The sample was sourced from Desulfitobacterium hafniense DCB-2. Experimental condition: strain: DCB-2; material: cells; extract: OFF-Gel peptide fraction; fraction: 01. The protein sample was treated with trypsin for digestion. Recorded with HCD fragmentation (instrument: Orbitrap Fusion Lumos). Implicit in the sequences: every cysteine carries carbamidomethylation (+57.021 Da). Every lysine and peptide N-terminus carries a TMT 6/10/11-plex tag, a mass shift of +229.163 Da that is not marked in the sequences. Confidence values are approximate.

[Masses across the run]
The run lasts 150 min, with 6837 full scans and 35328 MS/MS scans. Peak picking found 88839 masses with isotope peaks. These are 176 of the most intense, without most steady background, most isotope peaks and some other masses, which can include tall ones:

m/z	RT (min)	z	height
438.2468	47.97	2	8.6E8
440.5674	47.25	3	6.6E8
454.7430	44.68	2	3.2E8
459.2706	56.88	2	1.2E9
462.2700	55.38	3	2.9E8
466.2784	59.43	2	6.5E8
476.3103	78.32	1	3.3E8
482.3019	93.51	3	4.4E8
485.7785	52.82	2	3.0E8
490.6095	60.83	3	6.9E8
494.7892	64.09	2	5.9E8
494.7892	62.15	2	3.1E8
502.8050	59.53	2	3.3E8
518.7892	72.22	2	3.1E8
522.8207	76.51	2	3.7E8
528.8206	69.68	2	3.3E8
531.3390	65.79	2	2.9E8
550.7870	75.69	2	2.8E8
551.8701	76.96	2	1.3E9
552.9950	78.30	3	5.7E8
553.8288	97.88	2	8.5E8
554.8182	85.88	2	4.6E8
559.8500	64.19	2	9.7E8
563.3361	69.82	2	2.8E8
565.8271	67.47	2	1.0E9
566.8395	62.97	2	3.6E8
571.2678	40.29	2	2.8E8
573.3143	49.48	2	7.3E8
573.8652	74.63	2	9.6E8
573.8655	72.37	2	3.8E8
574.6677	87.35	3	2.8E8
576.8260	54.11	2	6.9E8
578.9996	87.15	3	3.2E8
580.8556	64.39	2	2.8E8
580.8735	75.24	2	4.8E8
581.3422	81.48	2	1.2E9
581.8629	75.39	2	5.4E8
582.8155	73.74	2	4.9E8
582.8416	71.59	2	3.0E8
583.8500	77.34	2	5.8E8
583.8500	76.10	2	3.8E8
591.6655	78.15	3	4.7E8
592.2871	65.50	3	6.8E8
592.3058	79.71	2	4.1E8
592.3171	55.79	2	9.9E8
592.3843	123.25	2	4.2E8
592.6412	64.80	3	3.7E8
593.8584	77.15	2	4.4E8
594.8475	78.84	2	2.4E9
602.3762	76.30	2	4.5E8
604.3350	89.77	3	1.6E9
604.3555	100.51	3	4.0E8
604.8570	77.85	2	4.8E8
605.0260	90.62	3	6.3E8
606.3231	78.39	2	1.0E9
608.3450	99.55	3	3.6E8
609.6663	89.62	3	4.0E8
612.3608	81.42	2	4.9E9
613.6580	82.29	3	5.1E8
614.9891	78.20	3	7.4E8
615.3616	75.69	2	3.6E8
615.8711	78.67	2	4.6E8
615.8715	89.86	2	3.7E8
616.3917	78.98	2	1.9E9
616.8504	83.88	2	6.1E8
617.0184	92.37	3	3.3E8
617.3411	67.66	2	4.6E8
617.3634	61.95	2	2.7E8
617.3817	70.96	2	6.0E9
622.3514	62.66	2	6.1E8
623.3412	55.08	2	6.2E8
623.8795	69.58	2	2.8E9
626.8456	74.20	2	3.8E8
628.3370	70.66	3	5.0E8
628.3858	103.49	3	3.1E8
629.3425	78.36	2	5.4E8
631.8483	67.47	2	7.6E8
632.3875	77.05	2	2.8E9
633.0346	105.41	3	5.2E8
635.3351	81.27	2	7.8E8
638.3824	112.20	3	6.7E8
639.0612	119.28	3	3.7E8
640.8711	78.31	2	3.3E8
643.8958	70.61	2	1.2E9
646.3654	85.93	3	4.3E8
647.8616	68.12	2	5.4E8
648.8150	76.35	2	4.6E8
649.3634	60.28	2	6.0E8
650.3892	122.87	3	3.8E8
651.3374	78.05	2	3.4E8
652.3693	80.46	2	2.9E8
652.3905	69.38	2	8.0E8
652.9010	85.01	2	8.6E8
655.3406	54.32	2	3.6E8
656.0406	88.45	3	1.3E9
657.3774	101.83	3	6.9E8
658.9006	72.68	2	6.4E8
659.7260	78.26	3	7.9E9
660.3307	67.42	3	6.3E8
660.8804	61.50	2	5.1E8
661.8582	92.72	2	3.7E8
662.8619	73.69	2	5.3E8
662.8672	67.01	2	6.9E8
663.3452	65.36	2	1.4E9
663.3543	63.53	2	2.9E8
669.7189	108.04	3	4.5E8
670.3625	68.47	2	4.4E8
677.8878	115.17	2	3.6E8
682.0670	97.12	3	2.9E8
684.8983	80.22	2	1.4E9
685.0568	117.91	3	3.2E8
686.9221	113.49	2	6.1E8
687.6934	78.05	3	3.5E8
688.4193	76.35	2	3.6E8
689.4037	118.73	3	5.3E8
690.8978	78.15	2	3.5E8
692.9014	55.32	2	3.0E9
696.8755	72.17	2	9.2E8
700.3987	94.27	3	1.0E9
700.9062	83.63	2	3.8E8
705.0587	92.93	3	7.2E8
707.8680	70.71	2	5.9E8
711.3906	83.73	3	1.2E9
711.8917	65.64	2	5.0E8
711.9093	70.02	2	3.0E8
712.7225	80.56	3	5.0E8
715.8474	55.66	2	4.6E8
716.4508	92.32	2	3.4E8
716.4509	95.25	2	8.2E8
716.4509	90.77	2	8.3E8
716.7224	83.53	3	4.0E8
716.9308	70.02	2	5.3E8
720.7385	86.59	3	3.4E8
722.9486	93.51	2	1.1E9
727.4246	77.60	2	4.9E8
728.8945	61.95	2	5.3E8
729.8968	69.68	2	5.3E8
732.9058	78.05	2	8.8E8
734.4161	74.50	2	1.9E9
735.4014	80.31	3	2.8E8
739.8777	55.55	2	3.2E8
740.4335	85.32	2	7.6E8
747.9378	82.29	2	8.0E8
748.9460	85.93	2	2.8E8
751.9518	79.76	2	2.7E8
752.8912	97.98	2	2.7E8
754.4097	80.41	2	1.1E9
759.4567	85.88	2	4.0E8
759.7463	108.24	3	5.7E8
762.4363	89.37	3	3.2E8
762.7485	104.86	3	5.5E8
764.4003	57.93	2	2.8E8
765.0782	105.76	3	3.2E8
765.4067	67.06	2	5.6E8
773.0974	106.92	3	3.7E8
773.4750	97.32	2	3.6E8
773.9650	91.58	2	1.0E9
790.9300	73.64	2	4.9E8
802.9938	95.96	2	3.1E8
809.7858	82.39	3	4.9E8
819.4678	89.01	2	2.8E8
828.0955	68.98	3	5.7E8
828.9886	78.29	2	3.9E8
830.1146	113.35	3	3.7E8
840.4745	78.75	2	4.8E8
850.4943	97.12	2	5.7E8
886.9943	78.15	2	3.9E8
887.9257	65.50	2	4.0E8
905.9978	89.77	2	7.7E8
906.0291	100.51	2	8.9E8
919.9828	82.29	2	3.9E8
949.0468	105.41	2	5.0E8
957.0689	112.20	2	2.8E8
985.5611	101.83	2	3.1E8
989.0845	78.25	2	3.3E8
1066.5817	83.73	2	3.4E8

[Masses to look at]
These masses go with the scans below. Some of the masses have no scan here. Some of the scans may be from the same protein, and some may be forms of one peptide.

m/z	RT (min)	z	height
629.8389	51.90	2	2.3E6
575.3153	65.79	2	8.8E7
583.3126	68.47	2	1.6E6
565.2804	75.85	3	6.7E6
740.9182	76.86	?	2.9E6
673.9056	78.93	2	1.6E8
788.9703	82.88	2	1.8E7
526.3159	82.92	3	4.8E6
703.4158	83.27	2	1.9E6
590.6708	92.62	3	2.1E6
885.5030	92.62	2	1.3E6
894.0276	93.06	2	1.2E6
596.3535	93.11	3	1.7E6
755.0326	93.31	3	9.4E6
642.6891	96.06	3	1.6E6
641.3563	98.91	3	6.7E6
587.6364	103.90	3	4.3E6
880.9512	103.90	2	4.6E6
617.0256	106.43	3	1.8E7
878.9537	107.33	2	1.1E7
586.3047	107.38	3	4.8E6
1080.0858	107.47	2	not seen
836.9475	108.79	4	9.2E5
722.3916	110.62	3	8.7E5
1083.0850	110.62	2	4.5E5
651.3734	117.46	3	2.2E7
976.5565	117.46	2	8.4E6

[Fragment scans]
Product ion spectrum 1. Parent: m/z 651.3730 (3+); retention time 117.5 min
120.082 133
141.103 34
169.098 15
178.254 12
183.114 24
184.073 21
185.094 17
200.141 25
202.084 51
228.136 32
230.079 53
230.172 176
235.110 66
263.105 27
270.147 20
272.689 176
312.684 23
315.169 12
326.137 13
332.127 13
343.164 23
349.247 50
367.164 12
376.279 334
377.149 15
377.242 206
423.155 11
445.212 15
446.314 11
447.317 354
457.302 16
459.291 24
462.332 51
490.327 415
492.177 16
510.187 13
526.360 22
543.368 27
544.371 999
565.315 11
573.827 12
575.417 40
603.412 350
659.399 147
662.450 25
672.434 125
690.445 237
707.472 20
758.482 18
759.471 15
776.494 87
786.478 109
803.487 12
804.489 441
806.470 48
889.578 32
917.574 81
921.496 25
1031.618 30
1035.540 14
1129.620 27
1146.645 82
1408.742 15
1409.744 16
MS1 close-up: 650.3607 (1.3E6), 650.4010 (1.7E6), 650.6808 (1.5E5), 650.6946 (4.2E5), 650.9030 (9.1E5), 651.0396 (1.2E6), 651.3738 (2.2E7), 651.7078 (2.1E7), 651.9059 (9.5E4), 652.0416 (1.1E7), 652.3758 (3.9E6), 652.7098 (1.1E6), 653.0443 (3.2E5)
Leading candidate: FLLSNLNDFDPAK
Match probability: 0.99
From: Isoleucine--tRNA ligase (ileS, B8FT35)
Annotated peaks:
120.082 imm(F)
141.103 PA-CO internal
169.098 PA internal
184.073 SN-H2O internal
200.141 NL-CO internal
202.084 SN internal
228.136 NL internal
230.079 ND internal
230.172 intact tag
235.110 DF-CO internal
263.105 DF internal
272.689 y3^2
315.169 LSN internal
343.164 LND internal
349.247 a1
376.279 y1
377.149 NDF internal
377.242 b1
447.317 y2
462.332 a2
490.327 b2
492.177 NDFD internal
526.360 y3-H2O
544.371 y3
575.417 a3
603.412 b3
659.399 y4
662.450 a4
672.434 b4-H2O
690.445 b4
776.494 a5
786.478 b5-H2O
804.489 b5
806.470 y5
889.578 a6
917.574 b6
921.496 y6
1031.618 b7
1035.540 y7
1129.620 b8-NH3
1146.645 b8
1408.742 b10
1409.744 b10 13C

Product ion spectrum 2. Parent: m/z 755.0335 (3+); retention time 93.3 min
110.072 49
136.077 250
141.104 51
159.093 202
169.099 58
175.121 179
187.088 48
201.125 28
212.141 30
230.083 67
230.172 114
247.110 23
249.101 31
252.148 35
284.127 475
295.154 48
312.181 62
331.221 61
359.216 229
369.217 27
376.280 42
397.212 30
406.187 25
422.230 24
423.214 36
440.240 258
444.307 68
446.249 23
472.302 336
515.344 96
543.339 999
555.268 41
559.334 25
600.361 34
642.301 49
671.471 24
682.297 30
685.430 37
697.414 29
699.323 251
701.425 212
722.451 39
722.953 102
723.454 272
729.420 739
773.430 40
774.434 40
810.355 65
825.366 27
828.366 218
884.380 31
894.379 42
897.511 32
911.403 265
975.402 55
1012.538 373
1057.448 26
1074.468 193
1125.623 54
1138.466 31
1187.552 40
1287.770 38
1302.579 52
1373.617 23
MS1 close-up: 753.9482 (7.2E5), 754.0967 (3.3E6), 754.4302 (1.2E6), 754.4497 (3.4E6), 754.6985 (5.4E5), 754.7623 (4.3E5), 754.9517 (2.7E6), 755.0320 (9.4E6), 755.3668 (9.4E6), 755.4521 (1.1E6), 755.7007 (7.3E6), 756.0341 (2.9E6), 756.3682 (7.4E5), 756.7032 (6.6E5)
Leading candidate: ELAWPADLYM(+15.99)EGSDQHR
Match probability: 0.99
From: Isoleucine--tRNA ligase (ileS, B8FT35)
Annotated peaks:
110.072 imm(H)
136.077 imm(Y)
141.104 PA-CO internal
159.093 imm(W)
169.099 PA internal
175.121 y1
230.172 intact tag
284.127 PAD internal
295.154 y2-NH3
312.181 y2
331.221 a1
359.216 b1
397.212 PADL internal
422.230 y3-H2O
423.214 y3-NH3
440.240 y3
444.307 a2
472.302 b2
515.344 a3
543.339 b3
555.268 y4
642.301 y5
682.297 y6-NH3
699.323 y6
701.425 a4
729.420 b4
810.355 y7-H2O
828.366 y7
897.511 b6
911.403 y8-CH4SO
975.402 y8
1012.538 b7
1074.468 y9-CH4SO
1125.623 b8
1138.466 y9
1187.552 y10-CH4SO
1302.579 y11-CH4SO
1373.617 y12-CH4SO

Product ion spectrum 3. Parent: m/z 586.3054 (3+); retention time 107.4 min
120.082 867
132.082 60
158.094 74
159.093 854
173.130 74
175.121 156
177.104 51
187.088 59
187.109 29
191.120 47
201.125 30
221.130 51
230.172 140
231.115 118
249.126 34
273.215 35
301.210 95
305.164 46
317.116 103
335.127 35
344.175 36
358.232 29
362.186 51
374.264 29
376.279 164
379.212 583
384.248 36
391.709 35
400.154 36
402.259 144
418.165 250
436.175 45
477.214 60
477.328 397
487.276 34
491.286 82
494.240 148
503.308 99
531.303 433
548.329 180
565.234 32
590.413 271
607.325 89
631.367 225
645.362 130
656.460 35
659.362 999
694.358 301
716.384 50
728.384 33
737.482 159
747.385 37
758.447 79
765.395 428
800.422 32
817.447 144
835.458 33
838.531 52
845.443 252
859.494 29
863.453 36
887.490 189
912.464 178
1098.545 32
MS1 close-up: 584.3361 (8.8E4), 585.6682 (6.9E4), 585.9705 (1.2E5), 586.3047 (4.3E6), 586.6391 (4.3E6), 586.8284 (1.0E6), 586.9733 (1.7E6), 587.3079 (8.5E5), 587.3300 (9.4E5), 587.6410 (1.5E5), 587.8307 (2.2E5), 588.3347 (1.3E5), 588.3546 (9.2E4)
Leading candidate: ATEQWFASIDGFR
Match probability: 0.99
From: Isoleucine--tRNA ligase (ileS, B8FT35)
Annotated peaks:
120.082 imm(F)
158.094 y1-NH3
159.093 imm(W)
173.130 SI-CO internal
175.121 y1
201.125 SI internal
230.172 intact tag
273.215 a1
301.210 b1
305.164 y2-NH3
362.186 y3-NH3
374.264 a2
379.212 y3
384.248 b2-H2O
402.259 b2
477.214 y4-NH3
494.240 y4
503.308 a3
531.303 b3
607.325 y5
631.367 a4
659.362 b4
694.358 y6
747.385 y7-H2O
765.395 y7
817.447 a5
845.443 b5
912.464 y8
1098.545 y9

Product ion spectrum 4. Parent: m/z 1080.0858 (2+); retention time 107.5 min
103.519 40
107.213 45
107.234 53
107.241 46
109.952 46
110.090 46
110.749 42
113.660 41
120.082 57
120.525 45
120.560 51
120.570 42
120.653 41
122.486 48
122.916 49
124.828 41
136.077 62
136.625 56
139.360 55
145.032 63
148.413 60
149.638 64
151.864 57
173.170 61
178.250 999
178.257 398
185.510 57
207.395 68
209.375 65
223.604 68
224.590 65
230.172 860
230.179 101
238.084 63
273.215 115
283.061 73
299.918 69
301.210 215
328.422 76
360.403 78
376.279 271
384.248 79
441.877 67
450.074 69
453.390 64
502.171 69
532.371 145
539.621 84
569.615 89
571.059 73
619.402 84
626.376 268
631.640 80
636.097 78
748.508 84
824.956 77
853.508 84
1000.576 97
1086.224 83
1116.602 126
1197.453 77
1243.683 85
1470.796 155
Leading candidate: AM(+15.99)LEPGSLDFSFSGVK
Match probability: 0.90
From: tRNA N6-adenosine threonylcarbamoyltransferase (tsaD, Q24QC9)
Annotated peaks:
120.082 imm(F)
230.172 intact tag
273.215 a1
301.210 b1
376.279 y1
384.248 b2-CH4SO
532.371 y3
619.402 y4
626.376 b4-CH4SO
853.508 y6
1000.576 y7

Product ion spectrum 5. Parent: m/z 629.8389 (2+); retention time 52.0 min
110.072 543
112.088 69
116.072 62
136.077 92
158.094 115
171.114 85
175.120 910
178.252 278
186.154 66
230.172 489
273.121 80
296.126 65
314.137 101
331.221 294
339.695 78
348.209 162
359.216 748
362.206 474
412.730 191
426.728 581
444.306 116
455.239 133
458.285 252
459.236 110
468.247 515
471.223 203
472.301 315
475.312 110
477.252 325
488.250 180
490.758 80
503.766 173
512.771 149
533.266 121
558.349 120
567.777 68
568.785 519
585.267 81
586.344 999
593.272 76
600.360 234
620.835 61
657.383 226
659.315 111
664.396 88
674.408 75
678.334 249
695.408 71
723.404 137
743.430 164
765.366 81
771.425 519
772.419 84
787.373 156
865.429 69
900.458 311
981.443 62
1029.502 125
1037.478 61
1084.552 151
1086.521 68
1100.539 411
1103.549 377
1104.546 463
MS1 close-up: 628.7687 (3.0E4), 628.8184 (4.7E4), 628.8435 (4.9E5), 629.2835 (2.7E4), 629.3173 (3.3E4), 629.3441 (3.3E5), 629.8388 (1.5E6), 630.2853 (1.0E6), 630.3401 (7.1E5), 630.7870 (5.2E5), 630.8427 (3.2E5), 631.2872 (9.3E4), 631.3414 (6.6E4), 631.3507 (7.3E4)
Leading candidate: EIQGNPTDR
Match probability: 0.99
From: 4Fe-4S ferredoxin iron-sulfur binding domain protein (Dhaf_0551, B8FUX2)
Annotated peaks:
112.088 imm(R-NH3)
158.094 y1-NH3
175.120 y1
230.172 intact tag
273.121 y2-NH3
296.126 PTD-H2O internal
314.137 PTD internal
331.221 a1
359.216 b1
444.306 a2
471.223 y4-NH3
472.301 b2
488.250 y4
585.267 y5-NH3
600.360 b3
620.835 precursor-H2O^2
657.383 b4
659.315 y6
743.430 a5
771.425 b5
787.373 y7
900.458 y8
1084.552 b8

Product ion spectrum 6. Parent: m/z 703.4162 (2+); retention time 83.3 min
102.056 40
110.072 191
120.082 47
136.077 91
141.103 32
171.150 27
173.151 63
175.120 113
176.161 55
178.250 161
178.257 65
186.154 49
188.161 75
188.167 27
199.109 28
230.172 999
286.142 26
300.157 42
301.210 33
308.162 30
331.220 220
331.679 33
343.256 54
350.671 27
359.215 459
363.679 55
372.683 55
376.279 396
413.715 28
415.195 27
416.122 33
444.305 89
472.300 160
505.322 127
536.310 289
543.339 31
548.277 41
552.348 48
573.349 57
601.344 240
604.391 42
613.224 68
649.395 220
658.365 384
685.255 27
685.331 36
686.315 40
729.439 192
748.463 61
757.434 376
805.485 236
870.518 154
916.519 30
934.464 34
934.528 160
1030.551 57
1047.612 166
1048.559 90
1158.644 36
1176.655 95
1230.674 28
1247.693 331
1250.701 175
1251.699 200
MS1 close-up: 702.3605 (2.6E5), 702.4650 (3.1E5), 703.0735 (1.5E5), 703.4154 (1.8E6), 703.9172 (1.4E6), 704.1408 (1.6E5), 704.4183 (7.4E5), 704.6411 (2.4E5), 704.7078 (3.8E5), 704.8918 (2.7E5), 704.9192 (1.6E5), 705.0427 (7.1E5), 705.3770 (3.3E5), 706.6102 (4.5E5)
Leading candidate: ELEGVICK
Match probability: 0.99
From: Isoleucine--tRNA ligase (ileS, B8FT35)
Annotated peaks:
102.056 imm(E)
230.172 intact tag
286.142 EGV internal
300.157 LEG internal
331.220 a1
359.215 b1
376.279 y1
444.305 a2
472.300 b2
536.310 y2
573.349 a3
601.344 b3
649.395 y3
658.365 b4
729.439 a5
748.463 y4
757.434 b5
805.485 y5
870.518 b6
916.519 y6-H2O
934.528 y6
1030.551 b7
1047.612 y7

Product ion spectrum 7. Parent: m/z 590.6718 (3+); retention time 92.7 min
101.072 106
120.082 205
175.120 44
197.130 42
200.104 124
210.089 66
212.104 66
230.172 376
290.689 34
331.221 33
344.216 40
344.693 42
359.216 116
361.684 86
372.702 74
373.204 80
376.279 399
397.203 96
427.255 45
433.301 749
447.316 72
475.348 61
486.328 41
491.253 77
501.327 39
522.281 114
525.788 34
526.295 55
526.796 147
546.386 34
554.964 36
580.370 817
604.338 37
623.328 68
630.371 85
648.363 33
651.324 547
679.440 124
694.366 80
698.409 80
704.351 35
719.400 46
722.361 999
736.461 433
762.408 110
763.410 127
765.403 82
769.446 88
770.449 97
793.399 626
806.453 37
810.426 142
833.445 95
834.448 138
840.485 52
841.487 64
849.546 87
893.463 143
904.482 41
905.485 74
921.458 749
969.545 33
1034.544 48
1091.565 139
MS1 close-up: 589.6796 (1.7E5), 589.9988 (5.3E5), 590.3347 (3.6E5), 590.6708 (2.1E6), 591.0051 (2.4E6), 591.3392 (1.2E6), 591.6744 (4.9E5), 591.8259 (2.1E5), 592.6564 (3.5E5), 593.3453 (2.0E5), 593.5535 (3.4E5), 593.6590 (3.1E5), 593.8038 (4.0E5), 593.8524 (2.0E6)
Leading candidate: EYEAAQIGVFGK
Match probability: 0.99
From: Isoleucine--tRNA ligase (ileS, B8FT35)
Annotated peaks:
101.072 imm(Q)
120.082 imm(F)
200.104 AQ internal
230.172 intact tag
290.689 y3^2
331.221 a1
359.216 b1
376.279 y1
433.301 y2
522.281 b2
580.370 y3
623.328 a3
651.324 b3
679.440 y4
694.366 a4
704.351 b4-H2O
722.361 b4
736.461 y5
765.403 a5
793.399 b5
849.546 y6
893.463 a6
921.458 b6
1034.544 b7
1091.565 b8

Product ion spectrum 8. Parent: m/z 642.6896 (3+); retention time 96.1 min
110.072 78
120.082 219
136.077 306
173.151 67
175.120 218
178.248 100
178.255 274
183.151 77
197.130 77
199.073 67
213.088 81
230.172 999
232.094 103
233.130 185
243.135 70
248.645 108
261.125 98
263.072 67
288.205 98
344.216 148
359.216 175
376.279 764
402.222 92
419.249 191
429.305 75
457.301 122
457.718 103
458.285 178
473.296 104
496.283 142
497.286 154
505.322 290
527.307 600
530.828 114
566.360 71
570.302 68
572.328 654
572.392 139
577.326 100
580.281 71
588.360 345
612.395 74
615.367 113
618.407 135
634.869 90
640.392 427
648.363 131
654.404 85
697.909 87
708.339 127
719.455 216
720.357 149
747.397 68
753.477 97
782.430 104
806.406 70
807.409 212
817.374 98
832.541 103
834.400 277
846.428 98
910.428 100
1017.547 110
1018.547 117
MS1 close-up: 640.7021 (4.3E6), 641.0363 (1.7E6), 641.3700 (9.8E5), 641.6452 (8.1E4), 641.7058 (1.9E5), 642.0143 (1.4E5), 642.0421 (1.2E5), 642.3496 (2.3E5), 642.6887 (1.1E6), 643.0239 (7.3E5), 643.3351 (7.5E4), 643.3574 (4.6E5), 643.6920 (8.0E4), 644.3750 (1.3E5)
Leading candidate: GDW(+3.99)QNPYLTLEK
Match probability: 0.85
From: Isoleucine--tRNA ligase (ileS, B8FT35)
Annotated peaks:
136.077 imm(Y)
230.172 intact tag
376.279 y1
402.222 b2
505.322 y2
618.407 y3
719.455 y4
720.357 b4
806.406 a5
817.374 b5-NH3
832.541 y5
834.400 b5

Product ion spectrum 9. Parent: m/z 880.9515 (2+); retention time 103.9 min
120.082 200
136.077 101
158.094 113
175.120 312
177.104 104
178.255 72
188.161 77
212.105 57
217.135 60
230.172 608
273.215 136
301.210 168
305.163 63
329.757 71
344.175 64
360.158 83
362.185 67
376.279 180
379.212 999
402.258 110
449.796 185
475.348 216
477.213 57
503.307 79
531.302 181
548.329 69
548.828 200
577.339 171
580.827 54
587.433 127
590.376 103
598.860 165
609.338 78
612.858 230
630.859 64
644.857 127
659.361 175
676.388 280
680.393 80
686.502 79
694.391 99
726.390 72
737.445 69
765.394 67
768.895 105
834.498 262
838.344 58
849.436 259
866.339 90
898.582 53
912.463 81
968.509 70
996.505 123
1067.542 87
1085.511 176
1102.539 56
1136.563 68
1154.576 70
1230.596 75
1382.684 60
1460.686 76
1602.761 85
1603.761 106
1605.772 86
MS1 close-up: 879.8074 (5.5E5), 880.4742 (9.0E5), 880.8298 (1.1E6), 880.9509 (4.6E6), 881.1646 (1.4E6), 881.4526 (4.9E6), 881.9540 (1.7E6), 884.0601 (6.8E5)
Against scan 3, the neutral mass is about 3.99 Da heavier. Shared peaks include scan 3's b1, b2, b3, b4, y1, y3, y7 and y8. Moved by the same mass: scan 3's b5 to 849.436, y9 to 1102.539.
Leading candidate: ATEQW(+3.99)FASIDGFR
Match probability: 0.90
From: Isoleucine--tRNA ligase (ileS, B8FT35)
Annotated peaks:
120.082 imm(F)
158.094 y1-NH3
175.120 y1
230.172 intact tag
273.215 a1
301.210 b1
305.163 y2-NH3
362.185 y3-NH3
379.212 y3
402.258 b2
477.213 y4-NH3
503.307 a3
531.302 b3
659.361 b4
765.394 y7
849.436 b5
912.463 y8
968.509 a6
996.505 b6
1067.542 b7
1085.511 y9-NH3
1102.539 y9
1136.563 b8-H2O
1154.576 b8
1230.596 y10
1382.684 b10
1460.686 y12

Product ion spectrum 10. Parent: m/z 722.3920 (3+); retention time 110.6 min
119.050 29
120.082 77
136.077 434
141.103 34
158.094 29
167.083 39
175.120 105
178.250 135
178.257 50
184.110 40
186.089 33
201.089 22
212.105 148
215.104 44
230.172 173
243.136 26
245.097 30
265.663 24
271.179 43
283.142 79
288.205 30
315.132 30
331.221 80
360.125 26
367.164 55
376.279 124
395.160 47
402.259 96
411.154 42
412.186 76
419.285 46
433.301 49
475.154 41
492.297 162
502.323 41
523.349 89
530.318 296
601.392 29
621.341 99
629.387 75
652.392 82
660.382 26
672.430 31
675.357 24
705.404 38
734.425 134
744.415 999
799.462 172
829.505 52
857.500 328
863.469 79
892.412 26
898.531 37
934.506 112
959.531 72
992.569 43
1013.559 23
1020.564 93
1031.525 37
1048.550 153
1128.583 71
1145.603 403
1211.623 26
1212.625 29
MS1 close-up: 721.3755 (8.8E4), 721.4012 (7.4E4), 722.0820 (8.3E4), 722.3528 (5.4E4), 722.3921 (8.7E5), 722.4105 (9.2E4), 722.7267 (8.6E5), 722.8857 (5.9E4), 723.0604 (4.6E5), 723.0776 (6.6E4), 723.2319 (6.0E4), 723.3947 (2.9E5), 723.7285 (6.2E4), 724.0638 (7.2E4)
Leading candidate: TAQVDLYPNAELEGFLR
Match probability: 0.99
From: Isoleucine--tRNA ligase (ileS, B8FT35)
Annotated peaks:
120.082 imm(F)
136.077 imm(Y)
158.094 y1-NH3
175.120 y1
184.110 PN-CO internal
186.089 NA internal
201.089 AE internal
212.105 PN internal
215.104 VD internal
230.172 intact tag
243.136 EL internal
271.179 y2-NH3
283.142 PNA internal
288.205 y2
315.132 NAE internal
331.221 b1
402.259 b2
412.186 PNAE internal
492.297 y4
502.323 a3
530.318 b3
601.392 a4
621.341 y5
629.387 b4
734.425 y6
744.415 b5
829.505 a6
857.500 b6
863.469 y7
934.506 y8
992.569 a7
1020.564 b7
1031.525 y9-NH3
1048.550 y9
1128.583 y10-NH3
1145.603 y10

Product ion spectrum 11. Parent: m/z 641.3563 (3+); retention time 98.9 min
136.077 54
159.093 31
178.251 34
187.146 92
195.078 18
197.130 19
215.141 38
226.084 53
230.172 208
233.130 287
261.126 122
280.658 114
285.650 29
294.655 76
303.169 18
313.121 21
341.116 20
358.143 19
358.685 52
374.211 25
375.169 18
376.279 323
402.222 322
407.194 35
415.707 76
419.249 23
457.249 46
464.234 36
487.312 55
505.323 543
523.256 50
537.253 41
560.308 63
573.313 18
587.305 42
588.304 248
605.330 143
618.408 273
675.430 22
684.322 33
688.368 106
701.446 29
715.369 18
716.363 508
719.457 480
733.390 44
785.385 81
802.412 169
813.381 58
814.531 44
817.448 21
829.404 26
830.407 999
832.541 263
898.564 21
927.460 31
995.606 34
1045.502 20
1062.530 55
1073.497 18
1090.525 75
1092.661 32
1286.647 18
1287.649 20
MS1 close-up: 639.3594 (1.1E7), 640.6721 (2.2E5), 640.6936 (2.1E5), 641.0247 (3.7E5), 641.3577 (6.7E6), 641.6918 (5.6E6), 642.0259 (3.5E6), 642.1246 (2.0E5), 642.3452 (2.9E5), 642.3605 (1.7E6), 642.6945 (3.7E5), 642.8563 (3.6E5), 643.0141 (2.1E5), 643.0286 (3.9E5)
Against scan 8, the neutral mass is about 4.00 Da lighter. Shared peaks include that scan's b2, y1, y2, y3, y4 and y5. Shifted by that mass: scan 8's b4 to 716.363, b5 to 830.407.
Leading candidate: GDWQNPYLTLEK
Match probability: 0.99
From: Isoleucine--tRNA ligase (ileS, B8FT35)
Annotated peaks:
136.077 imm(Y)
159.093 imm(W)
187.146 LT-CO internal
197.130 LT-H2O internal
215.141 LT internal
230.172 intact tag
233.130 PY-CO internal
261.126 PY internal
374.211 PYL internal
375.169 NPY internal
376.279 y1
402.222 b2
487.312 y2-H2O
505.323 y2
560.308 a3
588.304 b3
618.408 y3
688.368 a4
701.446 y4-H2O
716.363 b4
719.457 y4
802.412 a5
813.381 b5-NH3
814.531 y5-H2O
830.407 b5
832.541 y5
927.460 b6
995.606 y6
1062.530 a7
1073.497 b7-NH3
1090.525 b7
1092.661 y7
1286.647 b9-H2O
1287.649 b9-H2O 13C

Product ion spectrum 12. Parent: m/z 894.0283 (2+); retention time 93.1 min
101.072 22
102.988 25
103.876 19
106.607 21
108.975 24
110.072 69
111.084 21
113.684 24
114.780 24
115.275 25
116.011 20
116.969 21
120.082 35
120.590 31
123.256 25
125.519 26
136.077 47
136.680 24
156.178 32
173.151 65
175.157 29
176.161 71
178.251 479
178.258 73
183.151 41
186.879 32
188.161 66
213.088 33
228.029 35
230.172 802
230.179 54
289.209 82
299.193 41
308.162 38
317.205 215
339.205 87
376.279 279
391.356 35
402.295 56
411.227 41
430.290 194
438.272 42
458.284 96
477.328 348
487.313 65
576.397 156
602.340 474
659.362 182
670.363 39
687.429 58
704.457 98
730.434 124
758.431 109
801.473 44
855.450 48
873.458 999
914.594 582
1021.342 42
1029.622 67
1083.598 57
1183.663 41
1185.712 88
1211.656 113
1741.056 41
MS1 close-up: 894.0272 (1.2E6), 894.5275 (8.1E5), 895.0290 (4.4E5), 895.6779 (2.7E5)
Leading candidate: SLGN(+0.98)GVDPLQVTK
Match probability: 0.99
From: Isoleucine--tRNA ligase (ileS, B8FT35)
Annotated peaks:
101.072 imm(Q)
213.088 DP internal
230.172 intact tag
289.209 a1
317.205 b1
339.205 PLQ internal
376.279 y1
402.295 a2
430.290 b2
438.272 PLQV internal
477.328 y2
487.313 b3
576.397 y3
602.340 b4
659.362 b5
687.429 y4-NH3
704.457 y4
730.434 a6
758.431 b6
855.450 b7-H2O
873.458 b7
914.594 y6
1029.622 y7
1083.598 b9
1183.663 a10
1185.712 y9
1211.656 b10

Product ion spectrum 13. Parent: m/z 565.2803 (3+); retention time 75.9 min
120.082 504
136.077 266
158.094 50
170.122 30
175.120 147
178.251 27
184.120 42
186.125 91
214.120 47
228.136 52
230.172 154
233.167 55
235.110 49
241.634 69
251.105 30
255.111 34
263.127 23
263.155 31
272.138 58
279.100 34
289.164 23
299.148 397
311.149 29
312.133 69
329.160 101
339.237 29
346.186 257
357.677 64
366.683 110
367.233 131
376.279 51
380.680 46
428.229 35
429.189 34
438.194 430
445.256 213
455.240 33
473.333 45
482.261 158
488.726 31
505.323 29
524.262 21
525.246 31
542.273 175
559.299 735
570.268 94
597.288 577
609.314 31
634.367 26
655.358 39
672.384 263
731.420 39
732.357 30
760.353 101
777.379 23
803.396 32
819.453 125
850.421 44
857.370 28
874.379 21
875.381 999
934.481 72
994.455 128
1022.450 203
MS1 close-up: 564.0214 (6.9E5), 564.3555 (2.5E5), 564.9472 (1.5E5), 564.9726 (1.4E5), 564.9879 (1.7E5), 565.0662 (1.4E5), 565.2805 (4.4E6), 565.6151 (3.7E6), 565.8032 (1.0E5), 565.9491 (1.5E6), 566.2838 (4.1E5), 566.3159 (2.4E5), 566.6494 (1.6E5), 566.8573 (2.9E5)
Leading candidate: HDDYDFINVGNR
Match probability: 0.99
From: Uncharacterized protein (Dhaf_4653, B8FXP9)
Annotated peaks:
120.082 imm(F)
136.077 imm(Y)
158.094 y1-NH3
175.120 y1
184.120 b1^2
186.125 NV-CO internal
214.120 NV internal
228.136 IN internal
230.172 intact tag
241.634 b2^2
251.105 DY-CO internal
272.138 y2-NH3
279.100 DY internal
289.164 y2
299.148 b3^2
329.160 y3-NH3
339.237 a1
346.186 y3
367.233 b1
380.680 b4^2
428.229 y4-NH3
429.189 b5-H2O^2
438.194 b5^2
445.256 y4
482.261 b2
542.273 y5-NH3
559.299 y5
597.288 b3
655.358 y6-NH3
672.384 y6
732.357 a4
760.353 b4
819.453 y7
857.370 b5-H2O
875.381 b5
934.481 y8
994.455 a6
1022.450 b6

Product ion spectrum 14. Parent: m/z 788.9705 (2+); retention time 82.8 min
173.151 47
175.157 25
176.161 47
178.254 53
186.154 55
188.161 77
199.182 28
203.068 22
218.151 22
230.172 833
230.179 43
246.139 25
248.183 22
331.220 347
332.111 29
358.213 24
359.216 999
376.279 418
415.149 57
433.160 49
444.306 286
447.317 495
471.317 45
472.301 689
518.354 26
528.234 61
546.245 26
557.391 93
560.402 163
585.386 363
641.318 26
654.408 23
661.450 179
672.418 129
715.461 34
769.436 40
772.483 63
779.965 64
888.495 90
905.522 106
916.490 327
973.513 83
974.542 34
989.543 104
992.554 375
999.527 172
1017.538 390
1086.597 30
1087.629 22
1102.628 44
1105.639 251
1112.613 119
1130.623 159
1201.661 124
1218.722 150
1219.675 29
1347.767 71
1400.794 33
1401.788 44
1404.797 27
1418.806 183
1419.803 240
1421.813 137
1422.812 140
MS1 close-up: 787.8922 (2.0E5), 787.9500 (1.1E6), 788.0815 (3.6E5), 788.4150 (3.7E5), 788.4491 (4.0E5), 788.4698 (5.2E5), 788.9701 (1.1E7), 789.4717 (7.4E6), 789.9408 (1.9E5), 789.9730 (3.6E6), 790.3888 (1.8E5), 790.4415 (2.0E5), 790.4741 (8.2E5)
Leading candidate: EIISDETIAK
Match probability: 0.99
From: Isoleucine--tRNA ligase (ileS, B8FT35)
Annotated peaks:
203.068 SD internal
230.172 intact tag
331.220 a1
332.111 SDE internal
359.216 b1
376.279 y1
433.160 SDET internal
444.306 a2
447.317 y2
472.301 b2
557.391 a3
560.402 y3
585.386 b3
654.408 b4-H2O
661.450 y4
672.418 b4
769.436 b5-H2O
772.483 y5-H2O
779.965 precursor-H2O^2
888.495 y6-NH3
905.522 y6
916.490 b6
974.542 y7-H2O
989.543 a7
992.554 y7
999.527 b7-H2O
1017.538 b7
1087.629 y8-H2O
1102.628 a8
1105.639 y8
1112.613 b8-H2O
1130.623 b8
1201.661 b9
1218.722 y9

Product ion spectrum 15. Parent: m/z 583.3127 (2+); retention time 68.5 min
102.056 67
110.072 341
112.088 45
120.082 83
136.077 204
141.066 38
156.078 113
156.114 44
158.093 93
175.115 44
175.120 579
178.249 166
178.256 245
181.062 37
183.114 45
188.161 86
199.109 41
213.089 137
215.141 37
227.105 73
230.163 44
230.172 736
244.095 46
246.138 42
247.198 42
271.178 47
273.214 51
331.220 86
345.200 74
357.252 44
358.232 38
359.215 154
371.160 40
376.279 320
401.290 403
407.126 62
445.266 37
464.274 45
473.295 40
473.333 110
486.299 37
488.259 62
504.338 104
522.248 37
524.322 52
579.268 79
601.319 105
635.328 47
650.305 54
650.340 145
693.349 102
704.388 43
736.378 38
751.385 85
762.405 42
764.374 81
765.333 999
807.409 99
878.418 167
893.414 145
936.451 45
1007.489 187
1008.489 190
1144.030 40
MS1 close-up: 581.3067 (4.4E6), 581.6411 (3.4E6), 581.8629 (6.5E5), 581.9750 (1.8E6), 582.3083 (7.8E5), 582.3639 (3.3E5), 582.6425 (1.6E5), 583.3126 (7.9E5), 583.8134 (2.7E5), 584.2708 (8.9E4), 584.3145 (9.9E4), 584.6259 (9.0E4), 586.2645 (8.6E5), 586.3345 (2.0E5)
Leading candidate: EM(+31.99)GADILR
Match probability: 0.90
From: Isoleucine--tRNA ligase (ileS, B8FT35)
Annotated peaks:
102.056 imm(E)
112.088 imm(R-NH3)
158.093 y1-NH3
175.120 y1
230.172 intact tag
244.095 GAD internal
271.178 y2-NH3
331.220 a1
359.215 b1
401.290 y3
407.126 M(+31.99)GAD internal
522.248 b2
579.268 b3
650.305 b4
765.333 b5
807.409 y7
878.418 b6

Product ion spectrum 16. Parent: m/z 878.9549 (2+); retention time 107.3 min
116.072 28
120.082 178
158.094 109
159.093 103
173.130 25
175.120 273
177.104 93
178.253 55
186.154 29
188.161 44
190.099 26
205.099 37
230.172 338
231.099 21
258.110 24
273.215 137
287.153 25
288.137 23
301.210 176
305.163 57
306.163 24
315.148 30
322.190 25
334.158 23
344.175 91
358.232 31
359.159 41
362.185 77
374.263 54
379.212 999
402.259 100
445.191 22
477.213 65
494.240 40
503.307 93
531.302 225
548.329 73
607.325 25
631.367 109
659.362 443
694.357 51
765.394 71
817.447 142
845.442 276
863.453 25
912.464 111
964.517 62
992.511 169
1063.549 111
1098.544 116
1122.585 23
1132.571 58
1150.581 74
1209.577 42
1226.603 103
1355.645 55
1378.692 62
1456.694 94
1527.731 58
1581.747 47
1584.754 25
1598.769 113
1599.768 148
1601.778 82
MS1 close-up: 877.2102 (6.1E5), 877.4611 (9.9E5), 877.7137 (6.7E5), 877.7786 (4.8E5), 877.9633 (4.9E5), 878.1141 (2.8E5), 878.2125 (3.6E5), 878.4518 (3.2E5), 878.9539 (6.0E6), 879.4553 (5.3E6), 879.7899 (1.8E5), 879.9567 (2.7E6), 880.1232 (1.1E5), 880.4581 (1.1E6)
The same neutral mass as scan 3, in a different charge state and at about the same time. The peaks in common include scan 3's y1, y3, y4, y5, y6, y7, y8 and y9.
Leading candidate: ATEQWFASIDGFR
Match probability: 0.99
From: Isoleucine--tRNA ligase (ileS, B8FT35)
Annotated peaks:
120.082 imm(F)
158.094 y1-NH3
159.093 imm(W)
175.120 y1
177.104 GF-CO internal
205.099 GF internal
230.172 intact tag
231.099 TE internal
258.110 EQ internal
273.215 a1
287.153 QW-CO internal
301.210 b1
305.163 y2-NH3
306.163 WF-CO internal
315.148 QW internal
322.190 y2
334.158 WF internal
359.159 TEQ internal
362.185 y3-NH3
374.263 a2
379.212 y3
402.259 b2
477.213 y4-NH3
494.240 y4
503.307 a3
531.302 b3
607.325 y5
631.367 a4
659.362 b4
694.357 y6
765.394 y7
817.447 a5
845.442 b5
912.464 y8
964.517 a6
992.511 b6
1063.549 b7
1098.544 y9
1122.585 a8
1132.571 b8-H2O
1150.581 b8
1209.577 y10-NH3
1226.603 y10
1355.645 y11
1378.692 b10
1456.694 y12

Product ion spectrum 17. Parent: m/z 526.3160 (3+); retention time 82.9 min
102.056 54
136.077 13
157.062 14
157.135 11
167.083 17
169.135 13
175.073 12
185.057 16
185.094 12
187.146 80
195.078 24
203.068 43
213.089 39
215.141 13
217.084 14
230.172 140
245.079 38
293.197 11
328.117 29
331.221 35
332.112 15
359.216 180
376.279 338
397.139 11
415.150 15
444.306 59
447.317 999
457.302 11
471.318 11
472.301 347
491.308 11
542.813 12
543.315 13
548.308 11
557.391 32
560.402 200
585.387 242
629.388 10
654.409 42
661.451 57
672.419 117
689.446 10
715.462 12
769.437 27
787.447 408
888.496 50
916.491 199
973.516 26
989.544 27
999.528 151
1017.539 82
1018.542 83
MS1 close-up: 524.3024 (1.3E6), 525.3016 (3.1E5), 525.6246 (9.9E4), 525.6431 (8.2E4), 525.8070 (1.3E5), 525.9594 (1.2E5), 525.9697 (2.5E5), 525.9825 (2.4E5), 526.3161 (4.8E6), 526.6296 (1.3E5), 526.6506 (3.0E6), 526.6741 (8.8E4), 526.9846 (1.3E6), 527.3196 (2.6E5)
Same neutral mass as scan 14, at another charge and at about the same time. The peaks in common include that scan's b3, b4, b6, b7, y1, y2, y3 and y4.
Leading candidate: EIISDETIAK
Match probability: 0.99
From: Isoleucine--tRNA ligase (ileS, B8FT35)
Annotated peaks:
102.056 imm(E)
175.073 SD-CO internal
185.057 SD-H2O internal
187.146 TI-CO internal
203.068 SD internal
215.141 TI internal
217.084 DE-CO internal
230.172 intact tag
245.079 DE internal
331.221 a1
332.112 SDE internal
359.216 b1
376.279 y1
444.306 a2
447.317 y2
472.301 b2
557.391 a3
560.402 y3
585.387 b3
654.409 b4-H2O
661.451 y4
672.419 b4
769.437 b5-H2O
787.447 b5
888.496 y6-NH3
916.491 b6
989.544 a7
999.528 b7-H2O
1017.539 b7
1018.542 b7 13C

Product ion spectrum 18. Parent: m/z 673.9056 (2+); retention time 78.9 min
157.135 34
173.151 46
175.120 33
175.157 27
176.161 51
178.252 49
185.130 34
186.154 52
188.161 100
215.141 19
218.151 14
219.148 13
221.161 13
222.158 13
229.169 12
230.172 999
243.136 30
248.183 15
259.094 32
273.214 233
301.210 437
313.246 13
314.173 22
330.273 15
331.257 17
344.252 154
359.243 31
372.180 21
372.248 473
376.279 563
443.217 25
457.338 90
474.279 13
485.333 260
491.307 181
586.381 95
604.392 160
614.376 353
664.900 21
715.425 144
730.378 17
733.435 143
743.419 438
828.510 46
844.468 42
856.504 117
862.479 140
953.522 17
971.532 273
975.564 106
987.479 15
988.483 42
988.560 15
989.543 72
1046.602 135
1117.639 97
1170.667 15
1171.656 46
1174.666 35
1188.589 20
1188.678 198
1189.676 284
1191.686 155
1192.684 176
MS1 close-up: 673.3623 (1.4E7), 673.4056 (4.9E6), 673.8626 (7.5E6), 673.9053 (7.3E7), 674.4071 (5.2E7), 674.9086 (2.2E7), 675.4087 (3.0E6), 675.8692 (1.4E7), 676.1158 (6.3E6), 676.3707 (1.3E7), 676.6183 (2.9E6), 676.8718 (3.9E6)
Leading candidate: AALEEIDK
Match probability: 0.99
From: Isoleucine--tRNA ligase (ileS, B8FT35)
Annotated peaks:
157.135 AL-CO internal
185.130 AL internal
215.141 LE-CO internal
230.172 intact tag
243.136 LE internal
259.094 EE internal
273.214 a1
301.210 b1
314.173 ALE internal
344.252 a2
372.180 LEE internal
372.248 b2
376.279 y1
443.217 ALEE internal
457.338 a3
474.279 y2-NH3
485.333 b3
491.307 y2
586.381 y3-H2O
604.392 y3
614.376 b4
664.900 precursor-H2O^2
715.425 y4-H2O
733.435 y4
743.419 b5
828.510 a6
844.468 y5-H2O
856.504 b6
862.479 y5
953.522 b7-H2O
971.532 b7
975.564 y6
1046.602 y7

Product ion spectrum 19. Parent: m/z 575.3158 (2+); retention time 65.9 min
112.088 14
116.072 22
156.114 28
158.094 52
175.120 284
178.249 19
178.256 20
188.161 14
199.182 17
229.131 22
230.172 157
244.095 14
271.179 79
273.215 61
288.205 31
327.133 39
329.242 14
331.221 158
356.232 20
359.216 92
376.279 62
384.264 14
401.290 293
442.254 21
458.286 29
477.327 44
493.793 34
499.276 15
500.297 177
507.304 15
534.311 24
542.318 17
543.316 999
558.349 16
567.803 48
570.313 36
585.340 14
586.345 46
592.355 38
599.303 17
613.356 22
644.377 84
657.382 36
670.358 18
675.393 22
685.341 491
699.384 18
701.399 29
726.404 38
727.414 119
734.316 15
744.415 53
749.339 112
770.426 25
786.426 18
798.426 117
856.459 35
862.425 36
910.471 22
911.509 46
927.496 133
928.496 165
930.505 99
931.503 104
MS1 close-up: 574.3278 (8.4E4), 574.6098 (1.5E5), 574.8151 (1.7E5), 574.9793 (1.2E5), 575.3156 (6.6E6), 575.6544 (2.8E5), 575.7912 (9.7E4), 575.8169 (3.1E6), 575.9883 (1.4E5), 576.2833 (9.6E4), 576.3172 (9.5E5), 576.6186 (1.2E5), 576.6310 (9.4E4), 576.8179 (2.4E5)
Compared with scan 15, this peptide measures about 15.99 Da lighter. Recurring here: scan 15's b1, y1 and y3. Moved by the same mass: that scan's b5 to 749.339, b6 to 862.425.
Leading candidate: EM(+15.99)GADILR
Match probability: 0.99
From: Isoleucine--tRNA ligase (ileS, B8FT35)
Annotated peaks:
112.088 imm(R-NH3)
158.094 y1-NH3
175.120 y1
230.172 intact tag
244.095 GAD internal
271.179 y2-NH3
288.205 y2
331.221 a1
359.216 b1
384.264 y3-NH3
401.290 y3
442.254 b2-CH4SO
499.276 b3-CH4SO
543.316 precursor-CH4SO^2
570.313 b4-CH4SO
644.377 y6
685.341 b5-CH4SO
727.414 y7-CH4SO
749.339 b5
798.426 b6-CH4SO
862.425 b6
911.509 b7-CH4SO

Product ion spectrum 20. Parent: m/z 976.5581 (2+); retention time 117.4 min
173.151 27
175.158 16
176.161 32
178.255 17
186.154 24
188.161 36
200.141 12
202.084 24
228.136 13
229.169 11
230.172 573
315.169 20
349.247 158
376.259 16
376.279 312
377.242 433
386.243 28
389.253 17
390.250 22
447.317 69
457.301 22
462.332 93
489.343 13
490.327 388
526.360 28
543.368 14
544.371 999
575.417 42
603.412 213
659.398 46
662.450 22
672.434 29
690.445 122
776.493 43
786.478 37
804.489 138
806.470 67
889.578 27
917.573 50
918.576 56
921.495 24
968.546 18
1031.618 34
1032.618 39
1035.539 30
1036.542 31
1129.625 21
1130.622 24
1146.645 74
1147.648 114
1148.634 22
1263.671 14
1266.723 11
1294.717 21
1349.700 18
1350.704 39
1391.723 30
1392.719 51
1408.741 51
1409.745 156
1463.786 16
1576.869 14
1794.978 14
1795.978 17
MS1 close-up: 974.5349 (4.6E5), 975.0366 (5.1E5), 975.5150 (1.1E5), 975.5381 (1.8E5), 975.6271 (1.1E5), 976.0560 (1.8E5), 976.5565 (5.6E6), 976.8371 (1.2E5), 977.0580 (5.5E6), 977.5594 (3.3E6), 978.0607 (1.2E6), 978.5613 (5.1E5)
The same neutral mass as scan 1, in a different charge state and at about the same time. Shared peaks include that scan's b10, y1, y2, y3, y4, y5, y6 and y7.
Leading candidate: FLLSNLNDFDPAK
Match probability: 0.99
From: Isoleucine--tRNA ligase (ileS, B8FT35)
Annotated peaks:
200.141 NL-CO internal
202.084 SN internal
228.136 NL internal
230.172 intact tag
315.169 LSN internal
349.247 a1
376.279 y1
377.242 b1
447.317 y2
462.332 a2
490.327 b2
526.360 y3-H2O
544.371 y3
575.417 a3
603.412 b3
659.398 y4
662.450 a4
672.434 b4-H2O
690.445 b4
776.493 a5
786.478 b5-H2O
804.489 b5
806.470 y5
889.578 a6
917.573 b6
918.576 b6 13C
921.495 y6
1031.618 b7
1032.618 b7 13C
1035.539 y7
1036.542 y7 13C
1129.625 b8-NH3
1130.622 y8-H2O
1146.645 b8
1148.634 y8
1349.700 y10
1391.723 b10-NH3
1408.741 b10

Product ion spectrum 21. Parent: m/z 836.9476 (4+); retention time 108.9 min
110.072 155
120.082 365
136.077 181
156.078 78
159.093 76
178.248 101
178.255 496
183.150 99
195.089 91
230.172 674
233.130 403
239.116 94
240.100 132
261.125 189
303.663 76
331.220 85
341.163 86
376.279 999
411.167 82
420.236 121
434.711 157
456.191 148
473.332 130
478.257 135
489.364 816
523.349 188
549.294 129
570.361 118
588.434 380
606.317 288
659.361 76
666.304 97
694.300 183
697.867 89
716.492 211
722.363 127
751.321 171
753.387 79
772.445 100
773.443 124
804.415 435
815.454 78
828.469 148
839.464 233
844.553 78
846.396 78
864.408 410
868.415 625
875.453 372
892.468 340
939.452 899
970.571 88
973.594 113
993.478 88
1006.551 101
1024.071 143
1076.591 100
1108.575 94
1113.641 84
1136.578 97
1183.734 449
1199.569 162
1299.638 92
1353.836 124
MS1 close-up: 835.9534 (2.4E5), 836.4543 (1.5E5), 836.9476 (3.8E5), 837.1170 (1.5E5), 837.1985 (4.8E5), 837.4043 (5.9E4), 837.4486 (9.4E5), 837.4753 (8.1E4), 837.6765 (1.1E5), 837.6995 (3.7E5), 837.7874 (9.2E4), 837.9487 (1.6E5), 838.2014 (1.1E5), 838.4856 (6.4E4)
Leading candidate: TM(+15.99)AGFDAPYVPGWDTHGLPIEQQVIK
Match probability: 0.99
From: Isoleucine--tRNA ligase (ileS, B8FT35)
Annotated peaks:
110.072 imm(H)
120.082 imm(F)
136.077 imm(Y)
159.093 imm(W)
195.089 HG internal
230.172 intact tag
233.130 PY-CO internal
239.116 TH internal
261.125 PY internal
331.220 b1
341.163 PGW internal
376.279 y1
411.167 DTHG internal
456.191 PGWD internal
478.257 b2
489.364 y2
549.294 b3
588.434 y3
606.317 b4
694.300 PGWDTH internal
716.492 y4
753.387 b5
804.415 b6-CH4SO
844.553 y5
868.415 b6
875.453 b7-CH4SO
939.452 b7
973.594 y6
1024.071 y16^2
1183.734 y8
1199.569 b9
1353.836 y10

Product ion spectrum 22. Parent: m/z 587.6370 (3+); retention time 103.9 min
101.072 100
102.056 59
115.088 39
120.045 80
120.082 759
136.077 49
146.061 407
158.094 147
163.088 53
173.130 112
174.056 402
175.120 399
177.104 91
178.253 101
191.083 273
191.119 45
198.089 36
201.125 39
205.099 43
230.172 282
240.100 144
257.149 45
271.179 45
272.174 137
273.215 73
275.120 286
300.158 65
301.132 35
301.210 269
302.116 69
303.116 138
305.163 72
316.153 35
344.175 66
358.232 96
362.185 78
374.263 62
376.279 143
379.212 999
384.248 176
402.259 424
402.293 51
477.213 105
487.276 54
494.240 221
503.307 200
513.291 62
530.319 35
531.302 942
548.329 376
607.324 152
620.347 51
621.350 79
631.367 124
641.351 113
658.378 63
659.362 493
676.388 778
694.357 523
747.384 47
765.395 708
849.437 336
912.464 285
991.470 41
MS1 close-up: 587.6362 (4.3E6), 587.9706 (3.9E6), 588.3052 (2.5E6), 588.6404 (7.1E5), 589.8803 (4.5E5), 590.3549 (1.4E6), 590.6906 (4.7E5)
Same neutral mass as scan 9, at another charge and at about the same time. The peaks in common include scan 9's b2, b3, b4, b5, y1, y3, y7 and y8.
Leading candidate: ATEQW(+3.99)FASIDGFR
Match probability: 0.90
From: Isoleucine--tRNA ligase (ileS, B8FT35)
Annotated peaks:
101.072 imm(Q)
102.056 imm(E)
120.082 imm(F)
158.094 y1-NH3
173.130 SI-CO internal
175.120 y1
177.104 GF-CO internal
201.125 SI internal
205.099 GF internal
230.172 intact tag
273.215 a1
301.210 b1
305.163 y2-NH3
316.153 SID internal
362.185 y3-NH3
374.263 a2
379.212 y3
384.248 b2-H2O
402.259 b2
477.213 y4-NH3
494.240 y4
503.307 a3
513.291 b3-H2O
531.302 b3
607.324 y5
631.367 a4
641.351 b4-H2O
659.362 b4
694.357 y6
747.384 y7-H2O
765.395 y7
849.437 b5
912.464 y8

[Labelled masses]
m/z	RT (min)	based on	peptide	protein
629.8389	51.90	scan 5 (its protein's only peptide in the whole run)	EIQGNPTDR	4Fe-4S ferredoxin iron-sulfur binding domain protein (B8FUX2) (rests on one peptide)
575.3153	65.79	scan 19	EM(+15.99)GADILR	ileS
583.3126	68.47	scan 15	EM(+31.99)GADILR	ileS
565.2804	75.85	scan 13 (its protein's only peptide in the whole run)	HDDYDFINVGNR	Uncharacterized protein (B8FXP9) (rests on one peptide)
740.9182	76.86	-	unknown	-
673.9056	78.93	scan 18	AALEEIDK	ileS
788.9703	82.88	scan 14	EIISDETIAK	ileS
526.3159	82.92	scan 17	EIISDETIAK	ileS
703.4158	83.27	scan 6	ELEGVICK	ileS
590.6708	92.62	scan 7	EYEAAQIGVFGK	ileS
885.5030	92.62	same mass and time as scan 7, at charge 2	EYEAAQIGVFGK	ileS
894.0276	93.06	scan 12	SLGN(+0.98)GVDPLQVTK	ileS
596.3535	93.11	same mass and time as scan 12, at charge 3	SLGN(+0.98)GVDPLQVTK	ileS
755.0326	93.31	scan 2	ELAWPADLYM(+15.99)EGSDQHR	ileS
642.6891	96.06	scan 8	GDW(+3.99)QNPYLTLEK	ileS
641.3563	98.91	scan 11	GDWQNPYLTLEK	ileS
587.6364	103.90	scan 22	ATEQW(+3.99)FASIDGFR	ileS
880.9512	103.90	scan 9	ATEQW(+3.99)FASIDGFR	ileS
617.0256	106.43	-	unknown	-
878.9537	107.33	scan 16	ATEQWFASIDGFR	ileS
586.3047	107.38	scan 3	ATEQWFASIDGFR	ileS
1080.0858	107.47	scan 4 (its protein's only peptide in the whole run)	AM(+15.99)LEPGSLDFSFSGVK	tsaD (rests on one peptide)
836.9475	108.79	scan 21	TM(+15.99)AGFDAPYVPGWDTHGLPIEQQVIK	ileS
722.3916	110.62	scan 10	TAQVDLYPNAELEGFLR	ileS
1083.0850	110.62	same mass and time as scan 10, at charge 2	TAQVDLYPNAELEGFLR	ileS
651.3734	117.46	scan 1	FLLSNLNDFDPAK	ileS
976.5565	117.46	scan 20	FLLSNLNDFDPAK	ileS

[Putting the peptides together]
- Scans 1, 2, 3, 6, 7, 8, 9, 10, 11, 12, 14, 15, 16, 17, 18, 19, 20, 21 and 22: 12 peptides of Isoleucine--tRNA ligase (ileS, B8FT35). These scans cover residues 82-107, 147-170, 291-298, 407-419, 421-428, 473-482, 543-559, 598-618, 653-665 and 828-844 of its 922 residues.